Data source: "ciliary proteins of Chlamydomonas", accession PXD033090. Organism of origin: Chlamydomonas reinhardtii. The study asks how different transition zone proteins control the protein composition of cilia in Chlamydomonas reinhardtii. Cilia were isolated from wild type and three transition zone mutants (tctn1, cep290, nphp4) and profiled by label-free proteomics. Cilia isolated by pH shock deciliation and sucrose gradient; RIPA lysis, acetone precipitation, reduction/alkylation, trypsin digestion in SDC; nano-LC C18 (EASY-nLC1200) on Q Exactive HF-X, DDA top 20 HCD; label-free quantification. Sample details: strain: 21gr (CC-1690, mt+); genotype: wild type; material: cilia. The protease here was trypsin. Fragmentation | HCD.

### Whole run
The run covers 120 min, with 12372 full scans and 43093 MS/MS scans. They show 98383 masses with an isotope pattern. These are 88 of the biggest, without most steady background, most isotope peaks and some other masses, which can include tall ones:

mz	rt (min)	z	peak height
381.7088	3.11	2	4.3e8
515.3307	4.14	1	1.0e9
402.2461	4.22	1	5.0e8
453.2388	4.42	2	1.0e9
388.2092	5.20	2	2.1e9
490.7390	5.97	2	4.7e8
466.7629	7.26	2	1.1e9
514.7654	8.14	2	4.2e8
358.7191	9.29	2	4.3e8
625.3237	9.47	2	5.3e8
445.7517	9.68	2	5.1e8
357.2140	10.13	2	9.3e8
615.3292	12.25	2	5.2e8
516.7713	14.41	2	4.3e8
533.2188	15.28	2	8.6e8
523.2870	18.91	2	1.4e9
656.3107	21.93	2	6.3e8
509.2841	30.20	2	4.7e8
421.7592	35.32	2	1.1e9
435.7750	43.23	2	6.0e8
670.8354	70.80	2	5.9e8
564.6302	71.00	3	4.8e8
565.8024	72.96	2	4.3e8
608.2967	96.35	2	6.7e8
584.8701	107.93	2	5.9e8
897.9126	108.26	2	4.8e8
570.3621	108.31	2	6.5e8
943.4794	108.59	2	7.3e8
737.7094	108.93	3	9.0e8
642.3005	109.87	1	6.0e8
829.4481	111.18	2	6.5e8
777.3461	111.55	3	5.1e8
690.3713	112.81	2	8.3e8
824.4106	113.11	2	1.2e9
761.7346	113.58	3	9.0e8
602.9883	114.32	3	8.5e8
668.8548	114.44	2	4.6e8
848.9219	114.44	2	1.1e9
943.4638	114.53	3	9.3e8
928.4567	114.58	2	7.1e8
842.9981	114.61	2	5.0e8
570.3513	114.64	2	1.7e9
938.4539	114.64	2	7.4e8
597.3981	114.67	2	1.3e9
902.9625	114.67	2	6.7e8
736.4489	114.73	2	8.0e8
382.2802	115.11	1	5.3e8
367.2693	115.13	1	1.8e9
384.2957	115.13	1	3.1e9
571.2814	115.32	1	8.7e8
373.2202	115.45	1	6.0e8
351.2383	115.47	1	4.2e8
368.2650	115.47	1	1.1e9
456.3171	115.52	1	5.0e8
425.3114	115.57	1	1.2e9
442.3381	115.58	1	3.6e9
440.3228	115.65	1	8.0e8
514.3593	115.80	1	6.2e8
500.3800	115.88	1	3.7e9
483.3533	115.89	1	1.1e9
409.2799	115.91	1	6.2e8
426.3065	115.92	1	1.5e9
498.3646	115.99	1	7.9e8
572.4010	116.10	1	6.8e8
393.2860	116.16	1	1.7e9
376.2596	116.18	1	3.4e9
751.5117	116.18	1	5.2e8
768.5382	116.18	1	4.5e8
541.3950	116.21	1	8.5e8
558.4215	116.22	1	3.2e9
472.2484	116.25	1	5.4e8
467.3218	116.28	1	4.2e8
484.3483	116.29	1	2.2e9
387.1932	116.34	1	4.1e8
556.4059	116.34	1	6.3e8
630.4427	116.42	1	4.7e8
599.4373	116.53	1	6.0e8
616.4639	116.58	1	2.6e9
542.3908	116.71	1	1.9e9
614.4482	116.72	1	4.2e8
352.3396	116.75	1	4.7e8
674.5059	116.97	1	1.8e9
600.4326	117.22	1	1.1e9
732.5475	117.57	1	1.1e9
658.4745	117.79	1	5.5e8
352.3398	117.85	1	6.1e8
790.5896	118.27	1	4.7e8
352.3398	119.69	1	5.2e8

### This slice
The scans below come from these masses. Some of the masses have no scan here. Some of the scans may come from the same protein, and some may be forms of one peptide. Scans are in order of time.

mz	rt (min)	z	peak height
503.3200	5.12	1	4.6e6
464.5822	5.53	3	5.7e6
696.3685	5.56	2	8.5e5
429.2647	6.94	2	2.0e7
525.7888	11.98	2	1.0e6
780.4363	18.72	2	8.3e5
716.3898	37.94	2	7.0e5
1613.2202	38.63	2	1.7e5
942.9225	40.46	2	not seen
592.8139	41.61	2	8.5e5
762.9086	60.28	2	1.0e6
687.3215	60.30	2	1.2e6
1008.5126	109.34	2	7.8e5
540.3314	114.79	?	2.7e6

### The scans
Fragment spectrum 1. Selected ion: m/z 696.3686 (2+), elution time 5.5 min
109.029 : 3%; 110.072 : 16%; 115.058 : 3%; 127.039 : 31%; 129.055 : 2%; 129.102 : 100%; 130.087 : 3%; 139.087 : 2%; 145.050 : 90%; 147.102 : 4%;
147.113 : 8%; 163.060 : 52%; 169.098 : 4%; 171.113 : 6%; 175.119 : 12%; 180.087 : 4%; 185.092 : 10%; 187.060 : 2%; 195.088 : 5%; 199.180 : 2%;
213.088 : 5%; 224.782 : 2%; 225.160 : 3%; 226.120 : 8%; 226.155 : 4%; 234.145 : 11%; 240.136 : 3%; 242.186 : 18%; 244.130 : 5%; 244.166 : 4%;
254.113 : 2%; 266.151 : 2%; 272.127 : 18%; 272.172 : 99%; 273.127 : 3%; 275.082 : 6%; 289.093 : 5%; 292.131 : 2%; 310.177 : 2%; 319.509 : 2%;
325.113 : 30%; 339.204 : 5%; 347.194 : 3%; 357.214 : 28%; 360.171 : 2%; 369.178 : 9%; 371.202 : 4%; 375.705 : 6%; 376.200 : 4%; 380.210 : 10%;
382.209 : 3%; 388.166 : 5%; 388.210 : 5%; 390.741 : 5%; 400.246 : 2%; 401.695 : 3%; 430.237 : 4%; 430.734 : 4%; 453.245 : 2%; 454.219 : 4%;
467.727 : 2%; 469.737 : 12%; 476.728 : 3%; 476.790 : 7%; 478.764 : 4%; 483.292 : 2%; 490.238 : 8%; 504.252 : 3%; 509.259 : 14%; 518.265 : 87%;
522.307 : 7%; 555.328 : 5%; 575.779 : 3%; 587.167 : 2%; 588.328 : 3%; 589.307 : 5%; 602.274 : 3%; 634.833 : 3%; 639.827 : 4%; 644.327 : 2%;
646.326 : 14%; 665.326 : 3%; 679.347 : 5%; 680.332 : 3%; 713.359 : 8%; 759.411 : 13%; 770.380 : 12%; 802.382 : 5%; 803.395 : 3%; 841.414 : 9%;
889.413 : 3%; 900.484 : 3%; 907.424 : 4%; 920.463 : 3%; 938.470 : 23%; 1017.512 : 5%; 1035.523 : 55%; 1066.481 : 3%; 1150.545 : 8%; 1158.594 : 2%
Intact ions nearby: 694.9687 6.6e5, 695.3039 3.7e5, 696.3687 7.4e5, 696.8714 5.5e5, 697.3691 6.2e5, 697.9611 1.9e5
Best match: IKDPPAGPSSAHSK
Conf.: 0.99
From: Uncharacterized protein (CHLRE_05g241900v5, A0A2K3DSJ4)
Assignments:
| m/z | ion |
|---|---|
| 110.072 | imm H |
| 129.102 | y1-H2O |
| 130.087 | y1-NH3 |
| 147.113 | y1 |
| 225.160 | b2-NH3 |
| 226.120 | int(PAG) |
| 234.145 | y2 |
| 242.186 | b2 |
| 266.151 | int(PPA) |
| 339.204 | b3-H2O |
| 357.214 | b3 |
| 371.202 | y3 |
| 380.210 | b8-NH3 2+ |
| 469.737 | y10 2+ |
| 509.259 | y11-H2O 2+ |
| 518.265 | y11 2+ |
| 575.779 | y12 2+ |
| 639.827 | y13 2+ |
| 713.359 | y7 |
| 759.411 | b8-NH3 |
| 770.380 | y8 |
| 841.414 | y9 |
| 920.463 | y10-H2O |
| 938.470 | y10 |
| 1017.512 | y11-H2O |
| 1035.523 | y11 |
| 1150.545 | y12 |
| 1158.594 | b12 |

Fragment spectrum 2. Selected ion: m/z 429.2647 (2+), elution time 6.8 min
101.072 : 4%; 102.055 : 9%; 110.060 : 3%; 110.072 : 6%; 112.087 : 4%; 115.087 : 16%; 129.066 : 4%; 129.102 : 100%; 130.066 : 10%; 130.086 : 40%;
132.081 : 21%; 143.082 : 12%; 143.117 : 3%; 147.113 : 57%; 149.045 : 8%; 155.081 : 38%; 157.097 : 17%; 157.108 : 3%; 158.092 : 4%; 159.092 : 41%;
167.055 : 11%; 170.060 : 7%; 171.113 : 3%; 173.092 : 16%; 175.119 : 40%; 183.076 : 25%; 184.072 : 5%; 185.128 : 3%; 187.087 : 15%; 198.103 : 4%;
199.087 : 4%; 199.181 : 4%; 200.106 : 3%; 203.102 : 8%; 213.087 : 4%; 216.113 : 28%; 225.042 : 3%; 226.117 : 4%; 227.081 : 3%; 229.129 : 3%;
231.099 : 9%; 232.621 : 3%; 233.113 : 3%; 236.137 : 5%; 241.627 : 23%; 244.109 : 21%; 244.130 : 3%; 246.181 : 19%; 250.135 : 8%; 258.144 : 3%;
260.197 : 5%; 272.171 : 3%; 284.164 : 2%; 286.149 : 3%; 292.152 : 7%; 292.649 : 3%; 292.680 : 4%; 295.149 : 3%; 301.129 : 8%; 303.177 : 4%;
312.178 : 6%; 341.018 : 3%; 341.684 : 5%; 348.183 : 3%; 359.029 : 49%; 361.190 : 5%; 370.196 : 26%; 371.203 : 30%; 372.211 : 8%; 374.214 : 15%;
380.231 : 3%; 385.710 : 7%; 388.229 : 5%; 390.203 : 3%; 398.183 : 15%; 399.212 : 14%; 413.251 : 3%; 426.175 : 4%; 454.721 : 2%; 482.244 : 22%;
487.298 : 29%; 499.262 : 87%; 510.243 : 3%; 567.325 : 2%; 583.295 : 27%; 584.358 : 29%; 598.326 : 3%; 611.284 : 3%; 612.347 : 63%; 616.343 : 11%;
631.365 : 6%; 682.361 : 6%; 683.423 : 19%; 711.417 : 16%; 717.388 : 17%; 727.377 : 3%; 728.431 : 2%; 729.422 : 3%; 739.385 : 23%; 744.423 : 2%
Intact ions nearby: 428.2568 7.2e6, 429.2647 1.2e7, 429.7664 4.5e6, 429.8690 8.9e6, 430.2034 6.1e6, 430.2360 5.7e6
Best match: unidentified

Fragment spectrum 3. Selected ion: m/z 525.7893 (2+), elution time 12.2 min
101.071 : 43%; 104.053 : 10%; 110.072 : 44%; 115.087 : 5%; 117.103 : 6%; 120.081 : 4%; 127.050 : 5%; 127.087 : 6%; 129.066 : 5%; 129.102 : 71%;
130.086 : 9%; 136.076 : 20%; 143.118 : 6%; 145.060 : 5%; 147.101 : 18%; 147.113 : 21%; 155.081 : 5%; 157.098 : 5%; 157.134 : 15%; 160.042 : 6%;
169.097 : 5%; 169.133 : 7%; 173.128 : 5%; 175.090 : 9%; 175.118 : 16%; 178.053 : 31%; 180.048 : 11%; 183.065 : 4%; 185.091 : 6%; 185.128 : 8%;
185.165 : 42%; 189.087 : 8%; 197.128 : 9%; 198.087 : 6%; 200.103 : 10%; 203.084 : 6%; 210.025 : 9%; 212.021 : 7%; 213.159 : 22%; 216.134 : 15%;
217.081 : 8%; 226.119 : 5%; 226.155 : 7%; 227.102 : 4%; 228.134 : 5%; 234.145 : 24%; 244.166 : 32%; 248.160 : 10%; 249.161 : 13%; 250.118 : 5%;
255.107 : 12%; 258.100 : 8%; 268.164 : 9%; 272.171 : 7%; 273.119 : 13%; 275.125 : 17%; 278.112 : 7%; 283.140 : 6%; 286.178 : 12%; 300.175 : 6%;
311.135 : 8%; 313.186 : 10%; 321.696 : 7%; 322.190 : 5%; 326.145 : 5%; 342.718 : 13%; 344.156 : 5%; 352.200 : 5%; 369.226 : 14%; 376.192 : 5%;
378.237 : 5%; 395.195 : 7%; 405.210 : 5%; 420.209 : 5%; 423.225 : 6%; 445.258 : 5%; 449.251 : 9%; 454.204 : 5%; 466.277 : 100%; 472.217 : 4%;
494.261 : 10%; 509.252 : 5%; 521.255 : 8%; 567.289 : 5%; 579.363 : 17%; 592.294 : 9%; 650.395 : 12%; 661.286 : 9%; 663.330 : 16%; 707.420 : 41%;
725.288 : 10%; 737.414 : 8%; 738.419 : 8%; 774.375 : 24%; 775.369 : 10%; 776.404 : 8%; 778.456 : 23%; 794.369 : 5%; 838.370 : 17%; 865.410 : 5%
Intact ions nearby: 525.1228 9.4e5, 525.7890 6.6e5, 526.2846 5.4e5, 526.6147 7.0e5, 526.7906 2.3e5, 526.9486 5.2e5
Best match: GSQAGALPPPR
Conf.: 0.99
From: Uncharacterized protein (CHLRE_05g241900v5, A0A2K3DSJ4)
Assignments:
| m/z | ion |
|---|---|
| 101.071 | imm Q |
| 127.050 | b2-H2O |
| 145.060 | b2 |
| 175.118 | y1 |
| 200.103 | int(AGA) |
| 255.107 | b3-H2O |
| 272.171 | y2 |
| 273.119 | b3 |
| 313.186 | int(AGAL) |
| 326.145 | b4-H2O |
| 344.156 | b4 |
| 352.200 | y3-NH3 |
| 369.226 | y3 |
| 449.251 | y4-NH3 |
| 454.204 | b6-H2O |
| 466.277 | y4 |
| 472.217 | b6 |
| 567.289 | b7-H2O |
| 579.363 | y5 |
| 650.395 | y6 |
| 707.420 | y7 |
| 778.456 | y8 |

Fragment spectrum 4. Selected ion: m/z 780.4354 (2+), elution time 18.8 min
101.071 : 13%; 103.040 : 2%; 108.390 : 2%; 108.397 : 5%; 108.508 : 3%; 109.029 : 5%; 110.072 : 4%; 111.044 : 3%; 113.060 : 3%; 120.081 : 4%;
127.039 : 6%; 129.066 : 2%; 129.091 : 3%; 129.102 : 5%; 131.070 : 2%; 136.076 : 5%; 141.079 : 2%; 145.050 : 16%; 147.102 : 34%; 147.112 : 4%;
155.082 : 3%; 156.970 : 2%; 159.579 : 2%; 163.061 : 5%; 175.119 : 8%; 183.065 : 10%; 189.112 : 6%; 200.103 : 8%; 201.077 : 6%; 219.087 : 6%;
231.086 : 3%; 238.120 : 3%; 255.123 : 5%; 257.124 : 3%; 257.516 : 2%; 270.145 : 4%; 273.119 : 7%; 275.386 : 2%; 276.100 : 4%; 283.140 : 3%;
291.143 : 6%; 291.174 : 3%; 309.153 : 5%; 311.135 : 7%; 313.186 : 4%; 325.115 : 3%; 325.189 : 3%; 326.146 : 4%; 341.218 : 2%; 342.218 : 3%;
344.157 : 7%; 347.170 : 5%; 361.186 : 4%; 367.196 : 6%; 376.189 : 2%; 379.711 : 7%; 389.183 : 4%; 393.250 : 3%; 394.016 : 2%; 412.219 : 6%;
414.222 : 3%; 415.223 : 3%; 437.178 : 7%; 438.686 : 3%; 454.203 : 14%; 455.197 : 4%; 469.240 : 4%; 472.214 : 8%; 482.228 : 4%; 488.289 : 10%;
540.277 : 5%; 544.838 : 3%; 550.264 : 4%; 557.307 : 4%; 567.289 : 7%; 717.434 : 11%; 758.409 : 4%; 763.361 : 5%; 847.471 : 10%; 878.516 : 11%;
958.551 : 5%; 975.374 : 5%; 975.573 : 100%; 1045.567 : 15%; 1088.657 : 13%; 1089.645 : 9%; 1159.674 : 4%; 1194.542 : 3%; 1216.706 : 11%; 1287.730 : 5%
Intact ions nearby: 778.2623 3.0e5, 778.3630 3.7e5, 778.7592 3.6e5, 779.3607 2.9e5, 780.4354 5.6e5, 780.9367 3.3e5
Against scan 3, the neutral mass is about 509.29 Da heavier. Recurring here: scan 3's b3, b4 and b6. Shifted by that mass: scan 3's y3 to 878.516 (y9 here), y4 to 975.573 (y10 here), y5 to 1088.657 (y11 here), y6 to 1159.674 (y12 here), y7 to 1216.706 (y13 here).
Best match: GSQAGALPPPRPAAAAK
Conf.: 0.90
From: Uncharacterized protein (CHLRE_05g241900v5, A0A2K3DSJ4)
Assignments:
| m/z | ion |
|---|---|
| 101.071 | imm Q |
| 129.102 | y1-H2O |
| 147.112 | y1 |
| 200.103 | int(AGA) |
| 257.124 | int(QAG) |
| 273.119 | b3 |
| 313.186 | int(AGAL) |
| 326.146 | b4-H2O |
| 344.157 | b4 |
| 454.203 | b6-H2O |
| 472.214 | b6 |
| 488.289 | y10 2+ |
| 544.838 | y11 2+ |
| 567.289 | b7-H2O |
| 878.516 | y9 |
| 958.551 | y10-NH3 |
| 975.573 | y10 |
| 1088.657 | y11 |
| 1159.674 | y12 |
| 1216.706 | y13 |
| 1287.730 | y14 |

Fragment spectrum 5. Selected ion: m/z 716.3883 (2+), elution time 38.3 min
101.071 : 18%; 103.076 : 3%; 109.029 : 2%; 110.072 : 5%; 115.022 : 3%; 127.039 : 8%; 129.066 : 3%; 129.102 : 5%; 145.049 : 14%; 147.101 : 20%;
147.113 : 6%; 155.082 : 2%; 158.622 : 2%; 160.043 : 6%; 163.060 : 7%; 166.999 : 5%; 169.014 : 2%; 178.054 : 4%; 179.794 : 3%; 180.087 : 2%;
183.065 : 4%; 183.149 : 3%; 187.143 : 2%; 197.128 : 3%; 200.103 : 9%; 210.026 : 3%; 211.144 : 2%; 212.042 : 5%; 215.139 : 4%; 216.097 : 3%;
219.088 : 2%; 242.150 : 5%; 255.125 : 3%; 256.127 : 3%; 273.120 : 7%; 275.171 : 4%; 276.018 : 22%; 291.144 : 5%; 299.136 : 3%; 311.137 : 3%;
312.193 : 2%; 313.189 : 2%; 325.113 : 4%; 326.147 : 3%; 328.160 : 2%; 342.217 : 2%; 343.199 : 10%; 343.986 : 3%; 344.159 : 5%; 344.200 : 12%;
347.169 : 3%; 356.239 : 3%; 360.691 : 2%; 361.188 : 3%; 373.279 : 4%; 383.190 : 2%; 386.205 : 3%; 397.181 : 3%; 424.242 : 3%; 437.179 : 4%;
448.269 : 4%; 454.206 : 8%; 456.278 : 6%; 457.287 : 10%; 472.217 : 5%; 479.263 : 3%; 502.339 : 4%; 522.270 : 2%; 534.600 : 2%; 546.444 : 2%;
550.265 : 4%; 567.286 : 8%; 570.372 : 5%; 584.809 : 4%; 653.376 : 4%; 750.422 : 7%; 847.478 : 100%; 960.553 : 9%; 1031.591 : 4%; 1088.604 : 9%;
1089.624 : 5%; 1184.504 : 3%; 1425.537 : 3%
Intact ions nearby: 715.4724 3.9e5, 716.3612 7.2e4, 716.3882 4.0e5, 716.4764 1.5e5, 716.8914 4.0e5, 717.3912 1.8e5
Against scan 4, the neutral mass is about 128.09 Da lighter. The peaks in common include scan 4's b3, b4 and b6. Shifted by that mass, divided by the ion's charge: scan 4's y9 to 750.422 (y8 here), y10 to 847.478 (y9 here), y10 2+ to 424.242 (y9 2+ here), y11 to 960.553 (y10 here), y12 to 1031.591 (y11 here).
Best match: GSQAGALPPPRPAAAA
Conf.: 0.90
From: Uncharacterized protein (CHLRE_05g241900v5, A0A2K3DSJ4)
Assignments:
| m/z | ion |
|---|---|
| 101.071 | imm Q |
| 200.103 | int(AGA) |
| 242.150 | int(GAL) |
| 273.120 | b3 |
| 313.189 | int(AGAL) |
| 326.147 | b4-H2O |
| 328.160 | int(QAGA) |
| 344.159 | b4 |
| 424.242 | y9 2+ |
| 448.269 | int(PPPR) |
| 454.206 | b6-H2O |
| 472.217 | b6 |
| 567.286 | b7-H2O |
| 653.376 | y7 |
| 750.422 | y8 |
| 847.478 | y9 |
| 960.553 | y10 |
| 1031.591 | y11 |
| 1088.604 | y12 |

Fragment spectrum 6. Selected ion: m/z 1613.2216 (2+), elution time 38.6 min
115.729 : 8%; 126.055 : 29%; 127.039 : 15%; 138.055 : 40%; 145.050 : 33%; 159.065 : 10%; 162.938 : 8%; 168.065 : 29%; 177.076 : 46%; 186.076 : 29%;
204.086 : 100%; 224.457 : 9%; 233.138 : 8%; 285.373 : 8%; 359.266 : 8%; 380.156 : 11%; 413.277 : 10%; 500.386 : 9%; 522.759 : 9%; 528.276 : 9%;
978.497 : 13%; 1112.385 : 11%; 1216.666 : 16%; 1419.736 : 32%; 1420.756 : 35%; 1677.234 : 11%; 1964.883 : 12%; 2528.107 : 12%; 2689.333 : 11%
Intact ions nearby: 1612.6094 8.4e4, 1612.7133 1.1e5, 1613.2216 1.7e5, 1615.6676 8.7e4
Best match: no peptide assigned

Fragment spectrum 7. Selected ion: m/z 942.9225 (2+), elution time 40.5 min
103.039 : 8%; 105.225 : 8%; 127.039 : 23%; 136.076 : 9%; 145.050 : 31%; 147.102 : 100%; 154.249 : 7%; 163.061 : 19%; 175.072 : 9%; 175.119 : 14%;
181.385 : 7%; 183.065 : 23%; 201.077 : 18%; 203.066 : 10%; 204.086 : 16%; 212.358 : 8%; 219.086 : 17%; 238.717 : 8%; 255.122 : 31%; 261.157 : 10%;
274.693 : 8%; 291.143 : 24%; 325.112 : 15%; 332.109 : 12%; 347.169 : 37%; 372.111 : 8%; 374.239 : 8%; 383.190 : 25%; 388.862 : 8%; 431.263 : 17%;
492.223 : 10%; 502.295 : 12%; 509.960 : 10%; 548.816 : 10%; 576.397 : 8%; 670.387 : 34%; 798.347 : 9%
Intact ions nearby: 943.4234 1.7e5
Best match: SDEYGGGGSYNQPAAGLNK
Conf.: 0.90
From: Uncharacterized protein (CHLRE_05g241900v5, A0A2K3DSJ4)
Assignments:
| m/z | ion |
|---|---|
| 136.076 | imm Y |
| 175.072 | a2 |
| 203.066 | b2 |
| 261.157 | y2 |
| 332.109 | b3 |
| 374.239 | y3 |
| 431.263 | y4 |
| 502.295 | y5 |
| 670.387 | y7 |

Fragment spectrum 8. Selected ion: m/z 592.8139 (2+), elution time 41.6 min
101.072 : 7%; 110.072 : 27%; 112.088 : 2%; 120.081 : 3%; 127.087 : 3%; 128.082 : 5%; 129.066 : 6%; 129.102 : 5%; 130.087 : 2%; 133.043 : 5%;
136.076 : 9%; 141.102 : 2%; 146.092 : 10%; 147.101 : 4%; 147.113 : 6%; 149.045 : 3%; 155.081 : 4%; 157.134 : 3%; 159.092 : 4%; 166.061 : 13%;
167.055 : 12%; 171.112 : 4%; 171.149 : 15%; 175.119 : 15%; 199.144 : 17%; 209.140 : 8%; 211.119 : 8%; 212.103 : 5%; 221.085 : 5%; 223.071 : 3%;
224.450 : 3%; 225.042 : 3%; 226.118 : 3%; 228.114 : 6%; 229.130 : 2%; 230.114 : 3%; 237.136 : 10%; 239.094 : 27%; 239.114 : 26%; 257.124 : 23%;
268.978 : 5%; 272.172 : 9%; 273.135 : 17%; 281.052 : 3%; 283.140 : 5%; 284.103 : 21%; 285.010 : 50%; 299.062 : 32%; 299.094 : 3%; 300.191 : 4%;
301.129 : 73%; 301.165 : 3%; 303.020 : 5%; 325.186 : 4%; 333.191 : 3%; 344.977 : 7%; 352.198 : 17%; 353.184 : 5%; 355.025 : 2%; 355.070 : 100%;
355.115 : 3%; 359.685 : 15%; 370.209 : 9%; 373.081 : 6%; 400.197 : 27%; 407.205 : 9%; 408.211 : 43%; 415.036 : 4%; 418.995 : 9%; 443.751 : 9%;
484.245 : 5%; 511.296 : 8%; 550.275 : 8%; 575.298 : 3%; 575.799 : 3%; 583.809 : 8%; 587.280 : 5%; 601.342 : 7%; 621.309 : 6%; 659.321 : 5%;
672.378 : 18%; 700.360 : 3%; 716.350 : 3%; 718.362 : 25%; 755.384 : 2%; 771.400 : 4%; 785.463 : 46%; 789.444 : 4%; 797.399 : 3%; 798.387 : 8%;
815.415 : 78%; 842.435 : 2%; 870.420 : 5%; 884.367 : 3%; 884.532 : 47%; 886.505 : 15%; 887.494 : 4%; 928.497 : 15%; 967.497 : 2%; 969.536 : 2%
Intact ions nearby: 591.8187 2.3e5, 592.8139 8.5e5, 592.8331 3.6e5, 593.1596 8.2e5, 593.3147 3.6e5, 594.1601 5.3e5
Best match: QQLPPAGGFGGR
Conf.: 0.95
From: Uncharacterized protein (CHLRE_05g241900v5, A0A2K3DSJ4)
Assignments:
| m/z | ion |
|---|---|
| 101.072 | a1 |
| 112.088 | imm R-NH3 |
| 120.081 | imm F |
| 175.119 | y1 |
| 226.118 | int(PAG) |
| 229.130 | a2 |
| 239.114 | b2-H2O |
| 257.124 | b2 |
| 283.140 | int(PAGG) |
| 352.198 | b3-H2O |
| 353.184 | b3-NH3 |
| 359.685 | y8 2+ |
| 370.209 | b3 |
| 408.211 | y9 2+ |
| 550.275 | y6 |
| 583.809 | prec-H2O 2+ |
| 621.309 | y7 |
| 718.362 | y8 |
| 798.387 | y9-NH3 |
| 815.415 | y9 |
| 928.497 | y10 |
Another precursor seems to contribute: YHVLAANLGAR, 2+, precursor 592.83. Ions: b2 301.129, b3 400.197, y6 601.342, y7 672.378, y8 785.463, y9 884.532

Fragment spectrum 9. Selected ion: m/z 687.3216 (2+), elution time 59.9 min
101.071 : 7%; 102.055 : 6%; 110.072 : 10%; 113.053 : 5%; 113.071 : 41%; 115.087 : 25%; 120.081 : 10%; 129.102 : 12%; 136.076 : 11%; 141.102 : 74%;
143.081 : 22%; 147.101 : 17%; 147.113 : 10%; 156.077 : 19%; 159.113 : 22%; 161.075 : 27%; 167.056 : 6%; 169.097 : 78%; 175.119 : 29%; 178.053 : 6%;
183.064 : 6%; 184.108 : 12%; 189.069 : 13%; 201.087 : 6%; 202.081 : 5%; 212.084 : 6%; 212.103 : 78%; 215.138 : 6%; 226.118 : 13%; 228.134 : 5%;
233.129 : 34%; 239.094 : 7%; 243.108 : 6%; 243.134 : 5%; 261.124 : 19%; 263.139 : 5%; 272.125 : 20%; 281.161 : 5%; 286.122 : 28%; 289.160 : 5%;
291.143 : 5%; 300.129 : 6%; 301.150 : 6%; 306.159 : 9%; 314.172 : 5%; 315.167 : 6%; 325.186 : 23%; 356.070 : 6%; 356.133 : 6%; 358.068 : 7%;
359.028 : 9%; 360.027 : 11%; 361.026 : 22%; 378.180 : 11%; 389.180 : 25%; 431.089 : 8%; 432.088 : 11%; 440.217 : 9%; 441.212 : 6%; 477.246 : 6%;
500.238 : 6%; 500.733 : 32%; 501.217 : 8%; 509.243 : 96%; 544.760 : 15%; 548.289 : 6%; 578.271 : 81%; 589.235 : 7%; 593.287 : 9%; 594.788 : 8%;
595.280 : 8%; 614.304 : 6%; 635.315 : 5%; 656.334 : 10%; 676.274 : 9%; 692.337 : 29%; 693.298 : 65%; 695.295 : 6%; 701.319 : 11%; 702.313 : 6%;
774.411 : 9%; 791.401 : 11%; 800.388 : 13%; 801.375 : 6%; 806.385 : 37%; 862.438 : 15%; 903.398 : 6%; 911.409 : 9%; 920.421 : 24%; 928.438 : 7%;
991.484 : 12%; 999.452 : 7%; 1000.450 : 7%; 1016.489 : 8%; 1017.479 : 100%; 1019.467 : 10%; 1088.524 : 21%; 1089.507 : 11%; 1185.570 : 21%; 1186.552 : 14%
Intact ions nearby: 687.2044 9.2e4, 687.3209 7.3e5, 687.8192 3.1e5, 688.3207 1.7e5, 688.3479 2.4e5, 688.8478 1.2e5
Best match: GMPAPNLN[+0.9840]GTMNR
Conf.: 0.99
From: Uncharacterized protein (CHLRE_05g241900v5, A0A2K3DSJ4)
Assignments:
| m/z | ion |
|---|---|
| 161.075 | a2 |
| 175.119 | y1 |
| 189.069 | b2 |
| 286.122 | b3 |
| 289.160 | y2 |
| 325.186 | int(PNL) |
| 440.217 | int(PNLN[+0.9840]) |
| 500.238 | y9-H2O 2+ |
| 500.733 | y9-NH3 2+ |
| 509.243 | y9 2+ |
| 544.760 | y10 2+ |
| 578.271 | y5 |
| 593.287 | y11 2+ |
| 676.274 | y6-NH3 |
| 693.298 | y6 |
| 806.385 | y7 |
| 903.398 | y8-NH3 |
| 920.421 | y8 |
| 1000.450 | y9-NH3 |
| 1017.479 | y9 |
| 1088.524 | y10 |
| 1185.570 | y11 |

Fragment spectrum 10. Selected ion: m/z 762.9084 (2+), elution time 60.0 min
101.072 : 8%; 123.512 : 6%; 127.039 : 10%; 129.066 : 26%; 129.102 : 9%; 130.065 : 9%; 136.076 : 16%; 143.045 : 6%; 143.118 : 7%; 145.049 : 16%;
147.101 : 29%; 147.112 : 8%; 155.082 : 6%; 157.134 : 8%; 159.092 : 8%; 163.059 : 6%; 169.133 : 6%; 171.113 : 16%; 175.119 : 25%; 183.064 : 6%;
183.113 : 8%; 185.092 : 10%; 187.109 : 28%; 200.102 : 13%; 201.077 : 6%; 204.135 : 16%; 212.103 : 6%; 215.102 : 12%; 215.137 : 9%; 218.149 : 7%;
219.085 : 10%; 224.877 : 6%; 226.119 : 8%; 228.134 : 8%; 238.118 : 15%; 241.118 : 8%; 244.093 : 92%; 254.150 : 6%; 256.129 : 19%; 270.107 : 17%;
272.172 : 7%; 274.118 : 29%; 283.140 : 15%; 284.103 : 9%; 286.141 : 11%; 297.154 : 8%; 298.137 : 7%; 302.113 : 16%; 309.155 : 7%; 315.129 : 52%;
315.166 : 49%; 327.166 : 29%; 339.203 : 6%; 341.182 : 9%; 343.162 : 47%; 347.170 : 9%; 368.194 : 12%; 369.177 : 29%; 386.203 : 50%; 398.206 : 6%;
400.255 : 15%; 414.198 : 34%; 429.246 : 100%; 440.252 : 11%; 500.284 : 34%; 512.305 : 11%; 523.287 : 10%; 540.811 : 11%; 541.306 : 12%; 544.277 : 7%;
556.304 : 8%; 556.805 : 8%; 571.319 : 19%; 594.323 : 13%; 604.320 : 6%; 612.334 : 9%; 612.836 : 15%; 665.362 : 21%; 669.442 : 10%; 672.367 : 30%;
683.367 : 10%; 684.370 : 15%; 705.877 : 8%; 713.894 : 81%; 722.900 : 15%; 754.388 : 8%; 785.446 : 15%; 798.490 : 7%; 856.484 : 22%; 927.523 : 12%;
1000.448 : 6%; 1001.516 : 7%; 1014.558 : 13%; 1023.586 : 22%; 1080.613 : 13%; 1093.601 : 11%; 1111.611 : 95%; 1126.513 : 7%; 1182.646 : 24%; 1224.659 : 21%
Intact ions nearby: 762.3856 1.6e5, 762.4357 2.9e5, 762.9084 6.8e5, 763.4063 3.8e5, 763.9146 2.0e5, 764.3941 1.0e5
Best match: GADVAPSAALTAAPNAK
Conf.: 0.99
From: Uncharacterized protein (CHLRE_05g241900v5, A0A2K3DSJ4)
Assignments:
| m/z | ion |
|---|---|
| 101.072 | a2 |
| 129.066 | b2 |
| 129.102 | y1-H2O |
| 147.112 | y1 |
| 218.149 | y2 |
| 238.118 | int(APS-H2O) |
| 244.093 | b3 |
| 256.129 | int(APS) |
| 283.140 | int(APN) |
| 286.141 | int(ADV) |
| 315.166 | y3-NH3 |
| 327.166 | int(APSA) |
| 341.182 | int(TAAP) |
| 343.162 | b4 |
| 386.203 | a5 |
| 414.198 | b5 |
| 429.246 | y4 |
| 440.252 | int(PSAAL) |
| 500.284 | y5 |
| 556.304 | y12 2+ |
| 556.805 | y12 2+ isotope |
| 571.319 | y6 |
| 672.367 | y7 |
| 754.388 | prec-NH3 2+ |
| 785.446 | y8 |
| 856.484 | y9 |
| 927.523 | y10 |
| 1014.558 | y11 |
| 1093.601 | y12-H2O |
| 1111.611 | y12 |
| 1182.646 | y13 |

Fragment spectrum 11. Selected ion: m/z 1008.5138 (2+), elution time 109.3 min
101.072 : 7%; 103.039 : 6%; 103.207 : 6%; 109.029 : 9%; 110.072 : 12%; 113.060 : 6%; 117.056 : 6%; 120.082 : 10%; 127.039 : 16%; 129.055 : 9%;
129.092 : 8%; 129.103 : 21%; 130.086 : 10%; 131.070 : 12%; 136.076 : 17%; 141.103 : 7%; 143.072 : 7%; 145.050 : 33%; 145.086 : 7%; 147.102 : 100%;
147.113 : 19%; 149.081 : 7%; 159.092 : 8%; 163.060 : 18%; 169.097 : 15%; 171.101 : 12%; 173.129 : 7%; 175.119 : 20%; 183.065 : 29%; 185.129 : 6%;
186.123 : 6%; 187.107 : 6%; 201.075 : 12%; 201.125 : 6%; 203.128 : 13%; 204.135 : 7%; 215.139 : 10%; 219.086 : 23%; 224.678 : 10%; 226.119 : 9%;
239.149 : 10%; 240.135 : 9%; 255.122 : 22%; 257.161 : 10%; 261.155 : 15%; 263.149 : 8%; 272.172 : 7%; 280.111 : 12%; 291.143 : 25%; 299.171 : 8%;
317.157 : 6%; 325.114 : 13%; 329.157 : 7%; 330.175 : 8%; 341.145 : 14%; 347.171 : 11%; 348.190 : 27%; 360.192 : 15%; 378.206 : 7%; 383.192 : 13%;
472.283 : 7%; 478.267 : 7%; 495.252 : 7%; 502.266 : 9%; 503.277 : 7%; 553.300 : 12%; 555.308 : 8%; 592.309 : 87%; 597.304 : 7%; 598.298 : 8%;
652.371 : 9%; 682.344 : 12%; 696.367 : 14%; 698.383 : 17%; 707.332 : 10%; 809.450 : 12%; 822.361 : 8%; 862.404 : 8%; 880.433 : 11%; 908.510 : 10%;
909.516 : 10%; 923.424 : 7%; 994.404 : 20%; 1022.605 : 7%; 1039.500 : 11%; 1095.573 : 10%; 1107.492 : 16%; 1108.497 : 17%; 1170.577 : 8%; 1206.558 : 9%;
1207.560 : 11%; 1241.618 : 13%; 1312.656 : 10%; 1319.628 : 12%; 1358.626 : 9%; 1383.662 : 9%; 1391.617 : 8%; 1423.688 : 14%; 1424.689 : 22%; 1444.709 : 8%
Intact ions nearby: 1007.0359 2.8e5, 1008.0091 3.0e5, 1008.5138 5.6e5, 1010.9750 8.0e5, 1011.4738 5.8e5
Best match: KGAPGGEVLVLGDDDPFSGGK with an M+1 precursor
Conf.: 0.99
From: Uncharacterized protein (CHLRE_05g241900v5, A0A2K3DSJ4)
Assignments:
| m/z | ion |
|---|---|
| 120.082 | imm F |
| 129.103 | y1-H2O |
| 130.086 | y1-NH3 |
| 147.113 | y1 |
| 169.097 | b2-NH3 |
| 186.123 | b2 |
| 187.107 | y2-NH3 |
| 204.135 | y2 |
| 226.119 | int(GAP) |
| 239.149 | b3-H2O |
| 240.135 | b3-NH3 |
| 257.161 | b3 |
| 261.155 | y3 |
| 330.175 | y4-H2O |
| 341.145 | int(PGGE) |
| 348.190 | y4 |
| 495.252 | y5 |
| 553.300 | int(PGGEVL) |
| 592.309 | y6 |
| 597.304 | b7 |
| 696.367 | b8 |
| 707.332 | y7 |
| 809.450 | b9 |
| 822.361 | y8 |
| 908.510 | b10 |
| 909.516 | b10 isotope |
| 994.404 | y10 |
| 1107.492 | y11 |
| 1108.497 | y11 isotope |
| 1206.558 | y12 |
| 1207.560 | y12 isotope |
| 1319.628 | y13 |
| 1423.688 | b15 |
| 1424.689 | b15 isotope |

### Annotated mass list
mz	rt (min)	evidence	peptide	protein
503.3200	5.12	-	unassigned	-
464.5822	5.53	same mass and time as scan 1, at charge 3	IKDPPAGPSSAHSK	Uncharacterized protein (A0A2K3DSJ4)
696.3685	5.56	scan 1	IKDPPAGPSSAHSK	Uncharacterized protein (A0A2K3DSJ4)
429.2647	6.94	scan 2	unassigned	-
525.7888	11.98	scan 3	GSQAGALPPPR	Uncharacterized protein (A0A2K3DSJ4)
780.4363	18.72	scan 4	GSQAGALPPPRPAAAAK	Uncharacterized protein (A0A2K3DSJ4)
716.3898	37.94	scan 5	GSQAGALPPPRPAAAA	Uncharacterized protein (A0A2K3DSJ4)
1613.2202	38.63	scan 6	unassigned	-
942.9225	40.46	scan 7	SDEYGGGGSYNQPAAGLNK	Uncharacterized protein (A0A2K3DSJ4)
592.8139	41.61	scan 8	QQLPPAGGFGGR	Uncharacterized protein (A0A2K3DSJ4)
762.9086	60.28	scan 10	GADVAPSAALTAAPNAK	Uncharacterized protein (A0A2K3DSJ4)
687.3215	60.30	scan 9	GMPAPNLN[+0.9840]GTMNR	Uncharacterized protein (A0A2K3DSJ4)
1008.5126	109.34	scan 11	KGAPGGEVLVLGDDDPFSGGK with an M+1 precursor	Uncharacterized protein (A0A2K3DSJ4)
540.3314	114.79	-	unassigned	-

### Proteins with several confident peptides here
- Scans 1, 3, 4, 5, 7, 8, 9, 10 and 11: 9 peptides of Uncharacterized protein (CHLRE_05g241900v5, A0A2K3DSJ4). These scans cover residues 7-23, 257-270, 278-311, 319-335, 367-378 and 385-403 of its 453 residues.